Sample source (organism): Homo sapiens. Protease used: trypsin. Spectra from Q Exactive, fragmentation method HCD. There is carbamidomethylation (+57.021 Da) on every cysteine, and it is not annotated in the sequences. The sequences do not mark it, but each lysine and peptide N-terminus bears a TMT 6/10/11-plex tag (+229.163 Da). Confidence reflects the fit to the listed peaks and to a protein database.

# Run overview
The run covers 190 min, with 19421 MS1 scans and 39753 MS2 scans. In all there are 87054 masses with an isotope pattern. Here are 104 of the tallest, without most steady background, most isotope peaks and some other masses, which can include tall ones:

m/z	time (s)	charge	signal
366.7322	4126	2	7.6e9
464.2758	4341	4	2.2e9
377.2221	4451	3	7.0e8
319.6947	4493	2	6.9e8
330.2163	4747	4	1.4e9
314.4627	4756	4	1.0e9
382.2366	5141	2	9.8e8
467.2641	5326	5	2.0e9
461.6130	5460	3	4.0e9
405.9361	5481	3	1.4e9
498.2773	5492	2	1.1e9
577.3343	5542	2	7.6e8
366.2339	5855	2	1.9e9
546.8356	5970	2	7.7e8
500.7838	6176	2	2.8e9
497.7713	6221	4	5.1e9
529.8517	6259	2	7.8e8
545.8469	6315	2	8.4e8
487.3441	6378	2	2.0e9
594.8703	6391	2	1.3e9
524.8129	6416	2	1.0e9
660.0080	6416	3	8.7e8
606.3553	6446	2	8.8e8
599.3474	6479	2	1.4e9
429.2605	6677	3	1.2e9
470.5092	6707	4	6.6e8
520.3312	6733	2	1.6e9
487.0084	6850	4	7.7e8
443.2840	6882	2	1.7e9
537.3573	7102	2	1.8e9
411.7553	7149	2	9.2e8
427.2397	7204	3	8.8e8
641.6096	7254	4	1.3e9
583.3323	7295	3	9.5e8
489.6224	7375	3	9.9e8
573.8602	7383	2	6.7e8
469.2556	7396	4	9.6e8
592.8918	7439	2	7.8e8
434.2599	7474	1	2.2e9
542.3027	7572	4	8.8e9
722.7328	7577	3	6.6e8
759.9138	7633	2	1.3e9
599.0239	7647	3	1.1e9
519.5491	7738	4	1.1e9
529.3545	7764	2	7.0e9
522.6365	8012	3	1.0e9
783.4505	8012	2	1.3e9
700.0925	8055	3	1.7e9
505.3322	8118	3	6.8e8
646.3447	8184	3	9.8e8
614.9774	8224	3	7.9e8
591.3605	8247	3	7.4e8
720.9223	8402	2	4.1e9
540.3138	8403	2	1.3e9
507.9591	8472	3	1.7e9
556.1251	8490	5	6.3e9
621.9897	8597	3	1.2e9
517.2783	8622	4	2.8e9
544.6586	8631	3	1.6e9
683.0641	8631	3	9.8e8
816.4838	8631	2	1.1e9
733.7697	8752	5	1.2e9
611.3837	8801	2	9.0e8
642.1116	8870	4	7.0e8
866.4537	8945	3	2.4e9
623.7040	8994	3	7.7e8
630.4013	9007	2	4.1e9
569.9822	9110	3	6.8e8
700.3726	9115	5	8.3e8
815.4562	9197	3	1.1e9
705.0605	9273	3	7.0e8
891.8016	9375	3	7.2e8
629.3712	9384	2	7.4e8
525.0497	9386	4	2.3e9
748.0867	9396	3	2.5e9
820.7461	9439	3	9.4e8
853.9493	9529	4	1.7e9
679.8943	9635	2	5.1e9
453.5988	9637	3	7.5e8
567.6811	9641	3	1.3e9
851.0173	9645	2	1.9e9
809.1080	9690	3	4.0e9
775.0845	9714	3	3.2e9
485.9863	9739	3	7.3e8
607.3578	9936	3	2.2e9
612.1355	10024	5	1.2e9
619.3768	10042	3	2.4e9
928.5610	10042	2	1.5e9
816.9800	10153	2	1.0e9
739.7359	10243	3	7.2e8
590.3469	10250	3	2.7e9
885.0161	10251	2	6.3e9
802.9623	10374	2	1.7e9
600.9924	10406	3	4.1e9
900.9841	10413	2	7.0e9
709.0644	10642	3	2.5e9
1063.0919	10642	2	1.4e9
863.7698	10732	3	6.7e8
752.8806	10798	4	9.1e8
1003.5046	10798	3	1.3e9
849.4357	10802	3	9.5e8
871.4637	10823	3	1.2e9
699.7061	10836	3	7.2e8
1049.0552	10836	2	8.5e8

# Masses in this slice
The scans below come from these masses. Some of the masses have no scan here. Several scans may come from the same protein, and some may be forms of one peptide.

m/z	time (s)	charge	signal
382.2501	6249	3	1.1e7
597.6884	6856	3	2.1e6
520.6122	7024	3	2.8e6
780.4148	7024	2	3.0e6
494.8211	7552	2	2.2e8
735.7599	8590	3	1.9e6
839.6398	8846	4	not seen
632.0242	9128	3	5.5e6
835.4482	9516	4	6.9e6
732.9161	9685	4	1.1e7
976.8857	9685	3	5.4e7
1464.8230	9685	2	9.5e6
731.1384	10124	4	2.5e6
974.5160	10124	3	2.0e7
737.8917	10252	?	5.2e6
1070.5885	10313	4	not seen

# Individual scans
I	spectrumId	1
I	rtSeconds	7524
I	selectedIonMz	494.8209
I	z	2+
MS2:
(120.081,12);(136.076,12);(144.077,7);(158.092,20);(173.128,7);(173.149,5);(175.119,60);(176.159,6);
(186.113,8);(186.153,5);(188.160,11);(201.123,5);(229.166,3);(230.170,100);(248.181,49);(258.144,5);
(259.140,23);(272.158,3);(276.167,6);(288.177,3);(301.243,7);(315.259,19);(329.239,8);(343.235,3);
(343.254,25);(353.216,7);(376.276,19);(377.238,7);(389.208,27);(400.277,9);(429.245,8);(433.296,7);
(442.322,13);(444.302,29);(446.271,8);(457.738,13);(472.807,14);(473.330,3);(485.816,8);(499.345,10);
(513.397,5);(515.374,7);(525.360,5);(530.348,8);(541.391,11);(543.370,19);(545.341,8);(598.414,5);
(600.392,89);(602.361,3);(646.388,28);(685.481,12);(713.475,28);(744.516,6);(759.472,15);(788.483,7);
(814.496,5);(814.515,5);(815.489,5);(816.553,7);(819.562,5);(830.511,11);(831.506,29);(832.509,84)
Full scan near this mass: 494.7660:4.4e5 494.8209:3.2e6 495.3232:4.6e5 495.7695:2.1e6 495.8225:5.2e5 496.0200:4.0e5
Identified fragments:
- y1, 175.12
- y2, 276.17
- y4, 446.27
- y5, 545.34
- y6, 646.39
- b1, 343.25
- b2, 444.30
- b3, 543.37
- b4, 600.39
- b5, 713.48
- y1-NH3, 158.09
- y2-NH3, 259.14
- y4-NH3, 429.25
- b3-H2O, 525.36
- a1, 315.26
- a3, 515.37
- a5, 685.48
- precursor-H2O²⁺, 485.82
- internal TVG, 258.14
- internal GLT, 272.16
- intact tag, 230.17
First choice: LTVGLTR (99%)

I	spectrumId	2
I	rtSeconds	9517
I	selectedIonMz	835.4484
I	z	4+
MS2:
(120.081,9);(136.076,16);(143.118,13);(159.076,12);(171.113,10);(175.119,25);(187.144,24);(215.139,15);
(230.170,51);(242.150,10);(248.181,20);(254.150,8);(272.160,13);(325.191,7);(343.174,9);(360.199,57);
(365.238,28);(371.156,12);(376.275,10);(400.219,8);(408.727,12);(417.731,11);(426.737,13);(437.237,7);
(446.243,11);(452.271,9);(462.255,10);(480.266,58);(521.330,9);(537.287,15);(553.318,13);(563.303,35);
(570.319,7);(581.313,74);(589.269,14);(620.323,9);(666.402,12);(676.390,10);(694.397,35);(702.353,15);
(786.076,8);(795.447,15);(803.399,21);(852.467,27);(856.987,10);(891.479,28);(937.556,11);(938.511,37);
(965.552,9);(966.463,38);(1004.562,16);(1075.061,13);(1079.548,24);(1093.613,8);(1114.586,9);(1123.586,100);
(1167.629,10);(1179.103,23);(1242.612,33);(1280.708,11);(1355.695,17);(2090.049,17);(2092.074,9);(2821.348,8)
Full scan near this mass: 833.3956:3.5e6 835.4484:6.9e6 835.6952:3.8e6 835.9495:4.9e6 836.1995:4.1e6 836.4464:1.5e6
Identified fragments:
- y1, 175.12
- y3, 360.20
- y5, 589.27
- y6, 702.35
- y7, 803.40
- y8, 966.46
- y9, 1079.55
- y10, 1242.61
- y11, 1355.70
- y12²⁺, 856.99
- y13²⁺, 938.51
- y15, 2092.07
- y16²⁺, 1075.06
- y17²⁺, 1123.59
- b2, 480.27
- b3, 581.31
- b4, 694.40
- b5, 795.45
- b6, 852.47
- b7, 965.55
- b8, 1093.61
- y3-NH3, 343.17
- y17-H2O²⁺, 1114.59
- y18-NH3²⁺, 1179.10
- b2-H2O, 462.26
- b3-H2O, 563.30
- b4-H2O, 676.39
- a2, 452.27
- a3, 553.32
- a4, 666.40
- a7, 937.56
- internal GL-CO, 143.12
- internal TG, 159.08
- internal GL, 171.11
- internal TI-CO, 187.14
- internal TI, 215.14
- internal LQ, 242.15
- internal ITG-H2O, 254.15
- internal ITG, 272.16
- internal PGTD, 371.16
- internal TGLQ, 400.22
- internal YK, 521.33
- internal PGTDYK, 891.48
- imm. Y, 136.08
- intact tag, 230.17
First choice: SYTITGLQPGTDYKIYLYTLNDNAR (99%)

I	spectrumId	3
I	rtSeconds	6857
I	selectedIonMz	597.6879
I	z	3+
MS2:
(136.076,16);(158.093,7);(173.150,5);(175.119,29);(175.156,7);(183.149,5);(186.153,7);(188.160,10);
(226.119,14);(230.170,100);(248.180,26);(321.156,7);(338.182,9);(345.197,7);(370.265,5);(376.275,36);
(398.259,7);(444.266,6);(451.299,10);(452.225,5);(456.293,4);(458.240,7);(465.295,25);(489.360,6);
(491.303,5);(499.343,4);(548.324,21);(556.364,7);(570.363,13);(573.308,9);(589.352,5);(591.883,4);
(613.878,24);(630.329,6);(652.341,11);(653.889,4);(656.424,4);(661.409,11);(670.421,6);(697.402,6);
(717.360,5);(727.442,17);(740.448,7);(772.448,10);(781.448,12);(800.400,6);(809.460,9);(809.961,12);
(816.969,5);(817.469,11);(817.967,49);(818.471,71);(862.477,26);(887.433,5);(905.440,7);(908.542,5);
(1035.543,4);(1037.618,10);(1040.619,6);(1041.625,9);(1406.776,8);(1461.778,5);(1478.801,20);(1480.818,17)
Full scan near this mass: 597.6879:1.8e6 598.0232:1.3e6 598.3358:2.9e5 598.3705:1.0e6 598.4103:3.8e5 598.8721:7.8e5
Identified fragments:
- y1, 175.12
- y2, 338.18
- y3, 452.23
- y5, 652.34
- y7, 862.48
- y9²⁺, 653.89
- y10²⁺, 697.40
- b2, 398.26
- b5²⁺, 465.30
- b7²⁺, 570.36
- b8²⁺, 613.88
- b9²⁺, 670.42
- b10²⁺, 727.44
- y1-NH3, 158.09
- y2-NH3, 321.16
- b5-H2O²⁺, 456.29
- a2, 370.27
- imm. Y, 136.08
- intact tag, 230.17
First choice: PASSKPISINYR (99%)

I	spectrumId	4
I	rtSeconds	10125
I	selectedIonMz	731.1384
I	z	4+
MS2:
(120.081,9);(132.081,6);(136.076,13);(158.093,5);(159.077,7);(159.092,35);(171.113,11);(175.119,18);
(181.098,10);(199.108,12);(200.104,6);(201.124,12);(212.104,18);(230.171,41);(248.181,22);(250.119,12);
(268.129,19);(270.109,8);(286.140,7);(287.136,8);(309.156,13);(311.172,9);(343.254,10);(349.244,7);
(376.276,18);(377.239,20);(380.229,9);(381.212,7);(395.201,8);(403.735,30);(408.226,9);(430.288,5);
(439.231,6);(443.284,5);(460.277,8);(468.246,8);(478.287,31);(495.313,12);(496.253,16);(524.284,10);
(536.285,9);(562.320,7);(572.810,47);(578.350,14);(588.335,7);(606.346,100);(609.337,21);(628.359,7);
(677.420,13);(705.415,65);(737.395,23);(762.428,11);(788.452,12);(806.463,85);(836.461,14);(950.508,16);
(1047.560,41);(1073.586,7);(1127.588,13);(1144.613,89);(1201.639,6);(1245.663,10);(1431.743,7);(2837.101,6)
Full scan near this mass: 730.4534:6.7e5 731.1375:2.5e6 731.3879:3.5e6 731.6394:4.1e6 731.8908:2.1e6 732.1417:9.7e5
Identified fragments:
- y1, 175.12
- y3, 395.20
- y4, 496.25
- y5, 609.34
- y6, 737.40
- y7, 836.46
- y8, 950.51
- y9, 1047.56
- y9²⁺, 524.28
- y10, 1144.61
- y10²⁺, 572.81
- y11, 1245.66
- y12, 1431.74
- b1, 377.24
- b2, 478.29
- b3, 606.35
- b4, 705.42
- b5, 806.46
- y1-NH3, 158.09
- y10-NH3, 1127.59
- b2-H2O, 460.28
- b3-H2O, 588.34
- b5-H2O, 788.45
- b8-H2O, 1073.59
- a1, 349.24
- a3, 578.35
- a4, 677.42
- internal SA, 159.08
- internal TP-CO, 171.11
- internal TP-H2O, 181.10
- internal TP, 199.11
- internal AQ, 200.10
- internal VT, 201.12
- internal PN, 212.10
- internal PTS-H2O, 268.13
- internal PTS, 286.14
- internal SAQ, 287.14
- internal PPN, 309.16
- internal PNV, 311.17
- internal PPNV, 408.23
- internal PNVQ, 439.23
- internal PPNVQ, 536.29
- imm. F, 120.08
- imm. Y, 136.08
- imm. W, 159.09
- intact tag, 230.17
First choice: FTQVTPTSLSAQWTPPNVQLTGYR (99%)

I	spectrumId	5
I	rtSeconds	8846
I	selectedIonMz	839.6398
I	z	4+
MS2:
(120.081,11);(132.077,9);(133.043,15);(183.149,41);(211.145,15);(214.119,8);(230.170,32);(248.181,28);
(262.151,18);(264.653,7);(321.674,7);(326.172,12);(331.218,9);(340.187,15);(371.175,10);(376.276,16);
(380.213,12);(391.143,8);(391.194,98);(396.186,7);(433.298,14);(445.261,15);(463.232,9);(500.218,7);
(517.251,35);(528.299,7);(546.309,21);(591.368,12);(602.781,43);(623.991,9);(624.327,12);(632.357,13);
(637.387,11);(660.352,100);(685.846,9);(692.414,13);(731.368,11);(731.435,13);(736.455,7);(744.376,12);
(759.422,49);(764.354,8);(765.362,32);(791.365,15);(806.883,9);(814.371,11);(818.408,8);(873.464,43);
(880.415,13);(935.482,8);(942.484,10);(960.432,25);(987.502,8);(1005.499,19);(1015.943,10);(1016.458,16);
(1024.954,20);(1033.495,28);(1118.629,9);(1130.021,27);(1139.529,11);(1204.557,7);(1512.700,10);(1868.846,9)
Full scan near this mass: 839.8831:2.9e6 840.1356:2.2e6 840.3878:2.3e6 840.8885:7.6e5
Identified fragments:
- y3, 391.19
- y6, 791.37
- y6²⁺, 396.19
- y10, 1204.56
- y10²⁺, 602.78
- y13²⁺, 765.36
- b1, 331.22
- b2, 445.26
- b3, 546.31
- b4, 660.35
- b5, 759.42
- b6, 873.46
- b7, 1033.50
- y13-NH3, 1512.70
- b3-H2O, 528.30
- a4, 632.36
- a7, 1005.50
- internal PI-CO, 183.15
- internal PI, 211.15
- internal NV, 214.12
- internal PLD, 326.17
- internal PIE, 340.19
- internal CPI, 371.18
- internal CPIE, 500.22
- imm. F, 120.08
- imm. C(cam), 133.04
- intact tag, 230.17
First choice: TNTNVNCPIECFM(ox)PLDVQADREDSRE (90%)

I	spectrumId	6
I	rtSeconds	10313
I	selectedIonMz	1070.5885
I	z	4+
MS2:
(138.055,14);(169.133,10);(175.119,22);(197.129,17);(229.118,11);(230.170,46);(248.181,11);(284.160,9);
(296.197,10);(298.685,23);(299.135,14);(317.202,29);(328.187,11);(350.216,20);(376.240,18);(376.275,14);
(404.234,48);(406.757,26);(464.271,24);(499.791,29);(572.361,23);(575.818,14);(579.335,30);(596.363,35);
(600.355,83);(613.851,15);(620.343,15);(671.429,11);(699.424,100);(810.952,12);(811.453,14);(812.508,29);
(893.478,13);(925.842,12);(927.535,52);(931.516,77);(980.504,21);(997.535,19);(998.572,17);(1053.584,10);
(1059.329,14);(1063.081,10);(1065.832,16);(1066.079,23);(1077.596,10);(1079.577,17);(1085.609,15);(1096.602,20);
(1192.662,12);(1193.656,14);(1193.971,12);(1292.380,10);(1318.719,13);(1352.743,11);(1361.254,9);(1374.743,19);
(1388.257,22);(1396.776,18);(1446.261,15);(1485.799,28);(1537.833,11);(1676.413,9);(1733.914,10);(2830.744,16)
Identified fragments:
- y1, 175.12
- y5, 596.36
- y5²⁺, 298.69
- y8, 997.54
- y9, 1096.60
- y14²⁺, 810.95
- y19²⁺, 1077.60
- y24²⁺, 1361.25
- y25²⁺, 1396.78
- y25³⁺, 931.52
- b1, 317.20
- b2, 404.23
- b4, 600.36
- b5, 699.42
- b6, 812.51
- b7, 927.54
- b8, 998.57
- b9, 1085.61
- b13, 1485.80
- b21²⁺, 1192.66
- y5-NH3, 579.34
- y7-NH3, 893.48
- y8-NH3, 980.50
- y9-NH3, 1079.58
- y25-NH3²⁺, 1388.26
- y28-NH3²⁺, 1537.83
- a2, 376.24
- a4, 572.36
- a5, 671.43
- precursor-NH3⁴⁺, 1065.83
- internal PV-CO, 169.13
- internal PV, 197.13
- internal ID, 229.12
- internal SPV, 284.16
- internal PVV, 296.20
- internal PSN, 299.14
- internal VID, 328.19
- intact tag, 230.17
- y14²⁺ isotope, 811.45
- precursor-NH3⁴⁺ isotope, 1066.08
First choice: SSPVVIDASTAIDAPSNLRFLATTPNSLLVSWQPPRAR as its M+2 isotope (85%)

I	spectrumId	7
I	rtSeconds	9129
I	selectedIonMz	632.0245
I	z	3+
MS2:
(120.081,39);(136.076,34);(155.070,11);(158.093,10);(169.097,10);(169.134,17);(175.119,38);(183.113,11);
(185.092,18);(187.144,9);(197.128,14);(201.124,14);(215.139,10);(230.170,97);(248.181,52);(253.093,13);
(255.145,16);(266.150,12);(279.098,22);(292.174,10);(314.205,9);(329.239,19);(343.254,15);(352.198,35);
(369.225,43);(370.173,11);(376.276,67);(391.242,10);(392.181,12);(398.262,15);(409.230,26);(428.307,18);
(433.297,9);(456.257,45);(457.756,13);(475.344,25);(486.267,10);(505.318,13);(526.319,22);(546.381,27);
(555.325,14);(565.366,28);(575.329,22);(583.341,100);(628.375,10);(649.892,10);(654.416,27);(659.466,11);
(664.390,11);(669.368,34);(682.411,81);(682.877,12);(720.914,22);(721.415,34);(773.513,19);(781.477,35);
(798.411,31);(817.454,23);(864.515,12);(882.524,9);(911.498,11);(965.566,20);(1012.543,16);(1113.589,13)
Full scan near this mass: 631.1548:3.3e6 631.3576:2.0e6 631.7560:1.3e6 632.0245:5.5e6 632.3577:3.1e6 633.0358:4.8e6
Identified fragments:
- y1, 175.12
- y3, 369.23
- y4, 456.26
- y5, 555.33
- y6, 669.37
- y7, 798.41
- y8, 911.50
- y9, 1012.54
- y10, 1113.59
- b2, 398.26
- b3, 526.32
- b4, 583.34
- b5, 682.41
- b6, 781.48
- b7, 882.52
- y1-NH3, 158.09
- y2-NH3, 255.15
- y3-NH3, 352.20
- b7-H2O, 864.52
- b8-H2O, 965.57
- a5, 654.42
- internal VT-H2O, 183.11
- internal SP, 185.09
- internal TL-CO, 187.14
- internal TL-H2O, 197.13
- internal VT, 201.12
- internal TL, 215.14
- intact tag, 230.17
First choice: PAQGVVTTLENVSPPR (99%)

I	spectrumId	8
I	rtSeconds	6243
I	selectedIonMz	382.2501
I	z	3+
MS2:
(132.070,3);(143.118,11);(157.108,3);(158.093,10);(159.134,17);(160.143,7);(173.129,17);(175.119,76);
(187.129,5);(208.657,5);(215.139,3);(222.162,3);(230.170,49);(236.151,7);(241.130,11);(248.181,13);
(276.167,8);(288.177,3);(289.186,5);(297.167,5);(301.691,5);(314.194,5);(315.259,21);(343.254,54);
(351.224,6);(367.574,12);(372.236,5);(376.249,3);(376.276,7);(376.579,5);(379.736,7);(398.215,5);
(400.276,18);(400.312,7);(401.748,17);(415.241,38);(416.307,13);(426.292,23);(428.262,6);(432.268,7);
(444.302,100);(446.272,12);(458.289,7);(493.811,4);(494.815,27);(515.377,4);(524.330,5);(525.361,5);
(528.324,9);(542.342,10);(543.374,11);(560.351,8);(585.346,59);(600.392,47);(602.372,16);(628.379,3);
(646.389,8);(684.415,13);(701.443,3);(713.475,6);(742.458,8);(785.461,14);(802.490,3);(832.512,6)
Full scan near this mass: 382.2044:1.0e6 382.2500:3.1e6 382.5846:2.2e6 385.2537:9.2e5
Against scan 1, this peptide measures about 156.10 Da heavier. Recurring here: that scan's b1, b2, b3, b4, b5 and y1. Moved by the same mass: that scan's y2 to 432.27 (y3 here), y4 to 602.37 (y5 here), y5 to 701.44 (y6 here), y6 to 802.49 (y7 here).
Identified fragments:
- y1, 175.12
- y3, 432.27
- y5, 602.37
- y5²⁺, 301.69
- y6, 701.44
- y6²⁺, 351.22
- y7, 802.49
- y7²⁺, 401.75
- b1, 343.25
- b2, 444.30
- b3, 543.37
- b4, 600.39
- b5, 713.48
- y1-H2O, 157.11
- y1-NH3, 158.09
- y2-NH3, 314.19
- y3-NH3, 415.24
- y4-NH3, 528.32
- y5-NH3, 585.35
- y6-NH3, 684.42
- y7-NH3, 785.46
- b2-H2O, 426.29
- b3-H2O, 525.36
- a1, 315.26
- a2, 416.31
- a3, 515.38
- precursor-H2O³⁺, 376.25
- precursor-NH3³⁺, 376.58
- internal LT, 215.14
- internal GLTR, 428.26
- intact tag, 230.17
First choice: LTVGLTRR (99%)

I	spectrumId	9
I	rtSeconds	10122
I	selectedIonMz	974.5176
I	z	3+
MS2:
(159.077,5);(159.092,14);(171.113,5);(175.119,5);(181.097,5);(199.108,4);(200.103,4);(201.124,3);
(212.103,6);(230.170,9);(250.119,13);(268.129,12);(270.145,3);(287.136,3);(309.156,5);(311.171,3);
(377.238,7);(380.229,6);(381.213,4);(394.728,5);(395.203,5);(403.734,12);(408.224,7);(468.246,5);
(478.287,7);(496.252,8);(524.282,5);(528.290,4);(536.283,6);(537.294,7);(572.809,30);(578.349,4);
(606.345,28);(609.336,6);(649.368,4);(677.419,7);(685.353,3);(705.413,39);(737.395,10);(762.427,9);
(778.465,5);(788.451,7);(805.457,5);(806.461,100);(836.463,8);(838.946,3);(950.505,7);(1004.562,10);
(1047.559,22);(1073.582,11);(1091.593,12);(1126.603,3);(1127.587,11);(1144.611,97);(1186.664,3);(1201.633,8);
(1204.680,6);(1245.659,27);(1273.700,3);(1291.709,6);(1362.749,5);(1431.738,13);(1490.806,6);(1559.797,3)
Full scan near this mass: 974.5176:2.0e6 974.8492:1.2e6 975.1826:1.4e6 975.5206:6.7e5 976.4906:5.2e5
Same neutral mass as scan 4, in a different charge state and at about the same time. Recurring here: scan 4's y7, y8, y9, y9²⁺, y10, y10²⁺, y11 and y12.
Identified fragments:
- y1, 175.12
- y3, 395.20
- y4, 496.25
- y5, 609.34
- y6, 737.40
- y7, 836.46
- y8, 950.51
- y9, 1047.56
- y9²⁺, 524.28
- y10, 1144.61
- y10²⁺, 572.81
- y11, 1245.66
- y12, 1431.74
- y13, 1559.80
- b1, 377.24
- b2, 478.29
- b3, 606.35
- b4, 705.41
- b5, 806.46
- b7, 1004.56
- b8, 1091.59
- b9, 1204.68
- b10, 1291.71
- b11, 1362.75
- b12, 1490.81
- y10-H2O, 1126.60
- y10-NH3, 1127.59
- b5-H2O, 788.45
- b8-H2O, 1073.58
- b9-H2O, 1186.66
- b10-H2O, 1273.70
- a3, 578.35
- a4, 677.42
- a5, 778.47
- internal SA, 159.08
- internal TP-CO, 171.11
- internal TP-H2O, 181.10
- internal TP, 199.11
- internal AQ, 200.10
- internal VT, 201.12
- internal PN, 212.10
- internal SAQ, 287.14
- internal PPN, 309.16
- internal PNV, 311.17
- internal PPNV, 408.22
- internal PPNVQ, 536.28
- internal PPNVQL, 649.37
- imm. W, 159.09
- intact tag, 230.17
First choice: FTQVTPTSLSAQWTPPNVQLTGYR (99%)

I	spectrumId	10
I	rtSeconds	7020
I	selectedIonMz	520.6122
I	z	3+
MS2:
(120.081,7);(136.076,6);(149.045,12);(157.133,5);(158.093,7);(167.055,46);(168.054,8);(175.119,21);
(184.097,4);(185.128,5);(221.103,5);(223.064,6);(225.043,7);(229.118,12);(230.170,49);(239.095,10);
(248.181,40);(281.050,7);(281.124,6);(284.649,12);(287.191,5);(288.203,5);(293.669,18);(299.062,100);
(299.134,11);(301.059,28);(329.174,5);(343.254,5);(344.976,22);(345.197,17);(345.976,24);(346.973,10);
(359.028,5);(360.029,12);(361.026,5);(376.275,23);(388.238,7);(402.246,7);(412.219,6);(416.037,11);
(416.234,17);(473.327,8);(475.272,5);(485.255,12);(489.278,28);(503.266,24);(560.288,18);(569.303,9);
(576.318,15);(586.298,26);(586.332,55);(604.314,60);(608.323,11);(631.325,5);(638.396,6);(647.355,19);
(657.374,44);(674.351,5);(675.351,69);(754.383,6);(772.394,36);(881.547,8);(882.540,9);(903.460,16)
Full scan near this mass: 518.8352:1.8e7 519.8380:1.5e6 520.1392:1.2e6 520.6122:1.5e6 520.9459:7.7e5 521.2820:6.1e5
Identified fragments:
- y1, 175.12
- y2, 288.20
- y3, 402.25
- y4, 489.28
- y5, 586.33
- y5²⁺, 293.67
- y6, 657.37
- y7, 772.39
- y12²⁺, 608.32
- b1, 345.20
- b2, 416.23
- b3, 503.27
- b4, 604.31
- b5, 675.35
- b7, 903.46
- y1-NH3, 158.09
- y5-NH3, 569.30
- y7-H2O, 754.38
- b3-H2O, 485.26
- b4-H2O, 586.30
- a2, 388.24
- a3, 475.27
- a4, 576.32
- a5, 647.36
- internal AI-CO, 157.13
- internal AI, 185.13
- internal ID, 229.12
- internal PSN-H2O, 281.12
- internal PSN, 299.13
- internal PSNL, 412.22
- intact tag, 230.17
First choice: DASTAIDAPSNLR (99%)

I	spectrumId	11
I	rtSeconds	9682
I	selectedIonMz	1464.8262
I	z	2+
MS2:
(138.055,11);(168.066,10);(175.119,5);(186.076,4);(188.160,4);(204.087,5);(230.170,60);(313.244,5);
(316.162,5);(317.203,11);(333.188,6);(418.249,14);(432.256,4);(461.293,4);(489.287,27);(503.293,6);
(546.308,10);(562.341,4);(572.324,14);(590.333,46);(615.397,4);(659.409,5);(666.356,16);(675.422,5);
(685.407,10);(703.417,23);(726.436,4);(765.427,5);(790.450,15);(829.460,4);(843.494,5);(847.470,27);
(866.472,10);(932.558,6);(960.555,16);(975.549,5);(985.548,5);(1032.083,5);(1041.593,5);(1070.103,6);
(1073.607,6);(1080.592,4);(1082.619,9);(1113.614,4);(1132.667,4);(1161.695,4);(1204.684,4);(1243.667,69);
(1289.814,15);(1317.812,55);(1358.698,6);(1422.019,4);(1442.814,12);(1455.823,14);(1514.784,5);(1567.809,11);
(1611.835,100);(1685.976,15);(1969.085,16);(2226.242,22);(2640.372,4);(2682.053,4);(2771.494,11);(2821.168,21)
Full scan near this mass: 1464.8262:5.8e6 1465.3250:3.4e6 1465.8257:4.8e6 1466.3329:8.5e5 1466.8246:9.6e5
Identified fragments:
- y1, 175.12
- y3, 333.19
- y4, 432.26
- y5, 503.29
- y6, 666.36
- y7, 765.43
- y8, 866.47
- y11, 1243.67
- y12, 1358.70
- y14, 1514.78
- y15, 1611.84
- y16, 1969.09
- y17²⁺, 1041.59
- y18²⁺, 1070.10
- y19, 2226.24
- y19²⁺, 1113.61
- b1, 317.20
- b2, 418.25
- b3, 489.29
- b4, 590.33
- b5, 703.42
- b6, 790.45
- b7, 847.47
- b8, 960.56
- b9, 1317.81
- b13, 1685.98
- b13²⁺, 843.49
- b15²⁺, 975.55
- b16²⁺, 1032.08
- b17²⁺, 1082.62
- y3-NH3, 316.16
- b4-H2O, 572.32
- b5-H2O, 685.41
- b7-H2O, 829.46
- b17-H2O²⁺, 1073.61
- b19-H2O²⁺, 1204.68
- a3, 461.29
- a4, 562.34
- a5, 675.42
- a8, 932.56
- a9, 1289.81
- precursor-H2O²⁺, 1455.82
- intact tag, 230.17
First choice: STATISGLKPGVDYTITVYAVTGR (99%)

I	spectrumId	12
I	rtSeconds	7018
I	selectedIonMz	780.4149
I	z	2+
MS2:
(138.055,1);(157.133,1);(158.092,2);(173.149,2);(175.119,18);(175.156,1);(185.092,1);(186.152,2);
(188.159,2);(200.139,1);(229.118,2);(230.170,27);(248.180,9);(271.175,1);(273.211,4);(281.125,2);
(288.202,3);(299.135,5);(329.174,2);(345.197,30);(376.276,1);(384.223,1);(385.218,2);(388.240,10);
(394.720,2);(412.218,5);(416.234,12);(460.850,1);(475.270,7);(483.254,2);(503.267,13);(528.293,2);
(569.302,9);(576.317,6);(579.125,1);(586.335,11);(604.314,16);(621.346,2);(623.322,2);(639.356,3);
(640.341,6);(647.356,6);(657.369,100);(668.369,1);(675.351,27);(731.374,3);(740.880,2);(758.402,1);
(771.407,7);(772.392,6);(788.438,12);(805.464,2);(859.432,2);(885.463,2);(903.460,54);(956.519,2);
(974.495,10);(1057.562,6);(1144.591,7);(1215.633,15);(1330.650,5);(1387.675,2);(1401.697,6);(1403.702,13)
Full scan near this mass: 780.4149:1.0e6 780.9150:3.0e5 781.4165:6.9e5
Same neutral mass as scan 10, at another charge and at about the same time. Recurring here: that scan's b4, b5, b7, y1, y2, y5, y6 and y7.
Identified fragments:
- y1, 175.12
- y2, 288.20
- y5, 586.34
- y6, 657.37
- y7, 772.39
- y9, 956.52
- y10, 1057.56
- y11, 1144.59
- y12, 1215.63
- b1, 345.20
- b2, 416.23
- b3, 503.27
- b4, 604.31
- b5, 675.35
- b6, 788.44
- b7, 903.46
- b8, 974.50
- y1-NH3, 158.09
- y2-NH3, 271.18
- y3-NH3, 385.22
- y5-NH3, 569.30
- y6-H2O, 639.36
- y6-NH3, 640.34
- a2, 388.24
- a3, 475.27
- a4, 576.32
- a5, 647.36
- precursor-H2O²⁺, 771.41
- internal PS, 185.09
- internal ID, 229.12
- internal PSN-H2O, 281.13
- internal PSN, 299.14
- internal PSNL, 412.22
- intact tag, 230.17
First choice: DASTAIDAPSNLR (99%)

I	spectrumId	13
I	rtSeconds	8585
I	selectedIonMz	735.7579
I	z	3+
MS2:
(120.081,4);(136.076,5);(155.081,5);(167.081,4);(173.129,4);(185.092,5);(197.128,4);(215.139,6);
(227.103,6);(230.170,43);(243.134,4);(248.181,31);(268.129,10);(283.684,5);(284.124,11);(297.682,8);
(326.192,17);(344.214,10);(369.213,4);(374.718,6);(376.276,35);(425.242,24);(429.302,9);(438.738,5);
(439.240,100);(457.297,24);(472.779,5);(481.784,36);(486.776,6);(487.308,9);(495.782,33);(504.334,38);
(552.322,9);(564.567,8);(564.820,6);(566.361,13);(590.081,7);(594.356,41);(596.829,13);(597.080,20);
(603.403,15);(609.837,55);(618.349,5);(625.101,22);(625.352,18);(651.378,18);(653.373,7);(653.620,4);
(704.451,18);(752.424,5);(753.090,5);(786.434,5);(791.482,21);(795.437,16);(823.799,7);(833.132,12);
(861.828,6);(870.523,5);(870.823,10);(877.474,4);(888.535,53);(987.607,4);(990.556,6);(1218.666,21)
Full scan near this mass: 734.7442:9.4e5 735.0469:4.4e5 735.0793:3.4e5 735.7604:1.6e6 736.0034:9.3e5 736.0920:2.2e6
Identified fragments:
- y1, 376.28
- y2, 504.33
- y3, 603.40
- y4, 704.45
- y5, 791.48
- y6, 888.54
- y7, 987.61
- b1, 344.21
- b2, 457.30
- b3, 594.36
- b3²⁺, 297.68
- b4, 651.38
- b4²⁺, 326.19
- b5²⁺, 374.72
- b6, 877.47
- b6²⁺, 439.24
- b7, 990.56
- b7²⁺, 495.78
- b8²⁺, 552.32
- b9, 1218.67
- b9²⁺, 609.84
- y2-NH3, 487.31
- y6-H2O, 870.52
- b7-H2O²⁺, 486.78
- a2, 429.30
- a3, 566.36
- internal GP, 155.08
- internal PS-H2O, 167.08
- internal PS, 185.09
- internal VP, 197.13
- internal EI-CO, 215.14
- internal PE, 227.10
- internal EI, 243.13
- internal GPE, 284.12
- internal LDVP, 425.24
- intact tag, 230.17
First choice: NLHGPEILDVPSTVQK (99%)

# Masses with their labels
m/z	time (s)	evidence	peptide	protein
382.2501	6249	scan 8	LTVGLTRR	FN1
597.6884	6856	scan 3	PASSKPISINYR	FN1
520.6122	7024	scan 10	DASTAIDAPSNLR	FN1
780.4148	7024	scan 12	DASTAIDAPSNLR	FN1
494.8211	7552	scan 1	LTVGLTR	FN1
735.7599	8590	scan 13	NLHGPEILDVPSTVQK	FN1
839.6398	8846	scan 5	TNTNVNCPIECFM(ox)PLDVQADREDSRE	FN1
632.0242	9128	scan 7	PAQGVVTTLENVSPPR	FN1
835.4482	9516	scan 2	SYTITGLQPGTDYKIYLYTLNDNAR	FN1
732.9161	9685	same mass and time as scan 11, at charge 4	STATISGLKPGVDYTITVYAVTGR	FN1
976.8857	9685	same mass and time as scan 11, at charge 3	STATISGLKPGVDYTITVYAVTGR	FN1
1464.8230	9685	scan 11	STATISGLKPGVDYTITVYAVTGR	FN1
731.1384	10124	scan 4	FTQVTPTSLSAQWTPPNVQLTGYR	FN1
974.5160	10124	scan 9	FTQVTPTSLSAQWTPPNVQLTGYR	FN1
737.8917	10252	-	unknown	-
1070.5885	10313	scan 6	SSPVVIDASTAIDAPSNLRFLATTPNSLLVSWQPPRAR as its M+2 isotope	FN1

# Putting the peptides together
- Scans 1, 2, 3, 4, 5, 6, 7, 8, 9, 10, 11, 12 and 13: 11 peptides of Fibronectin (FN1, P02751). These scans cover residues 1029-1036, 1592-1615, 1619-1630, 1821-1844, 1894-1909, 1958-2020, 2095-2110 and 2452-2477 of its 2477 residues.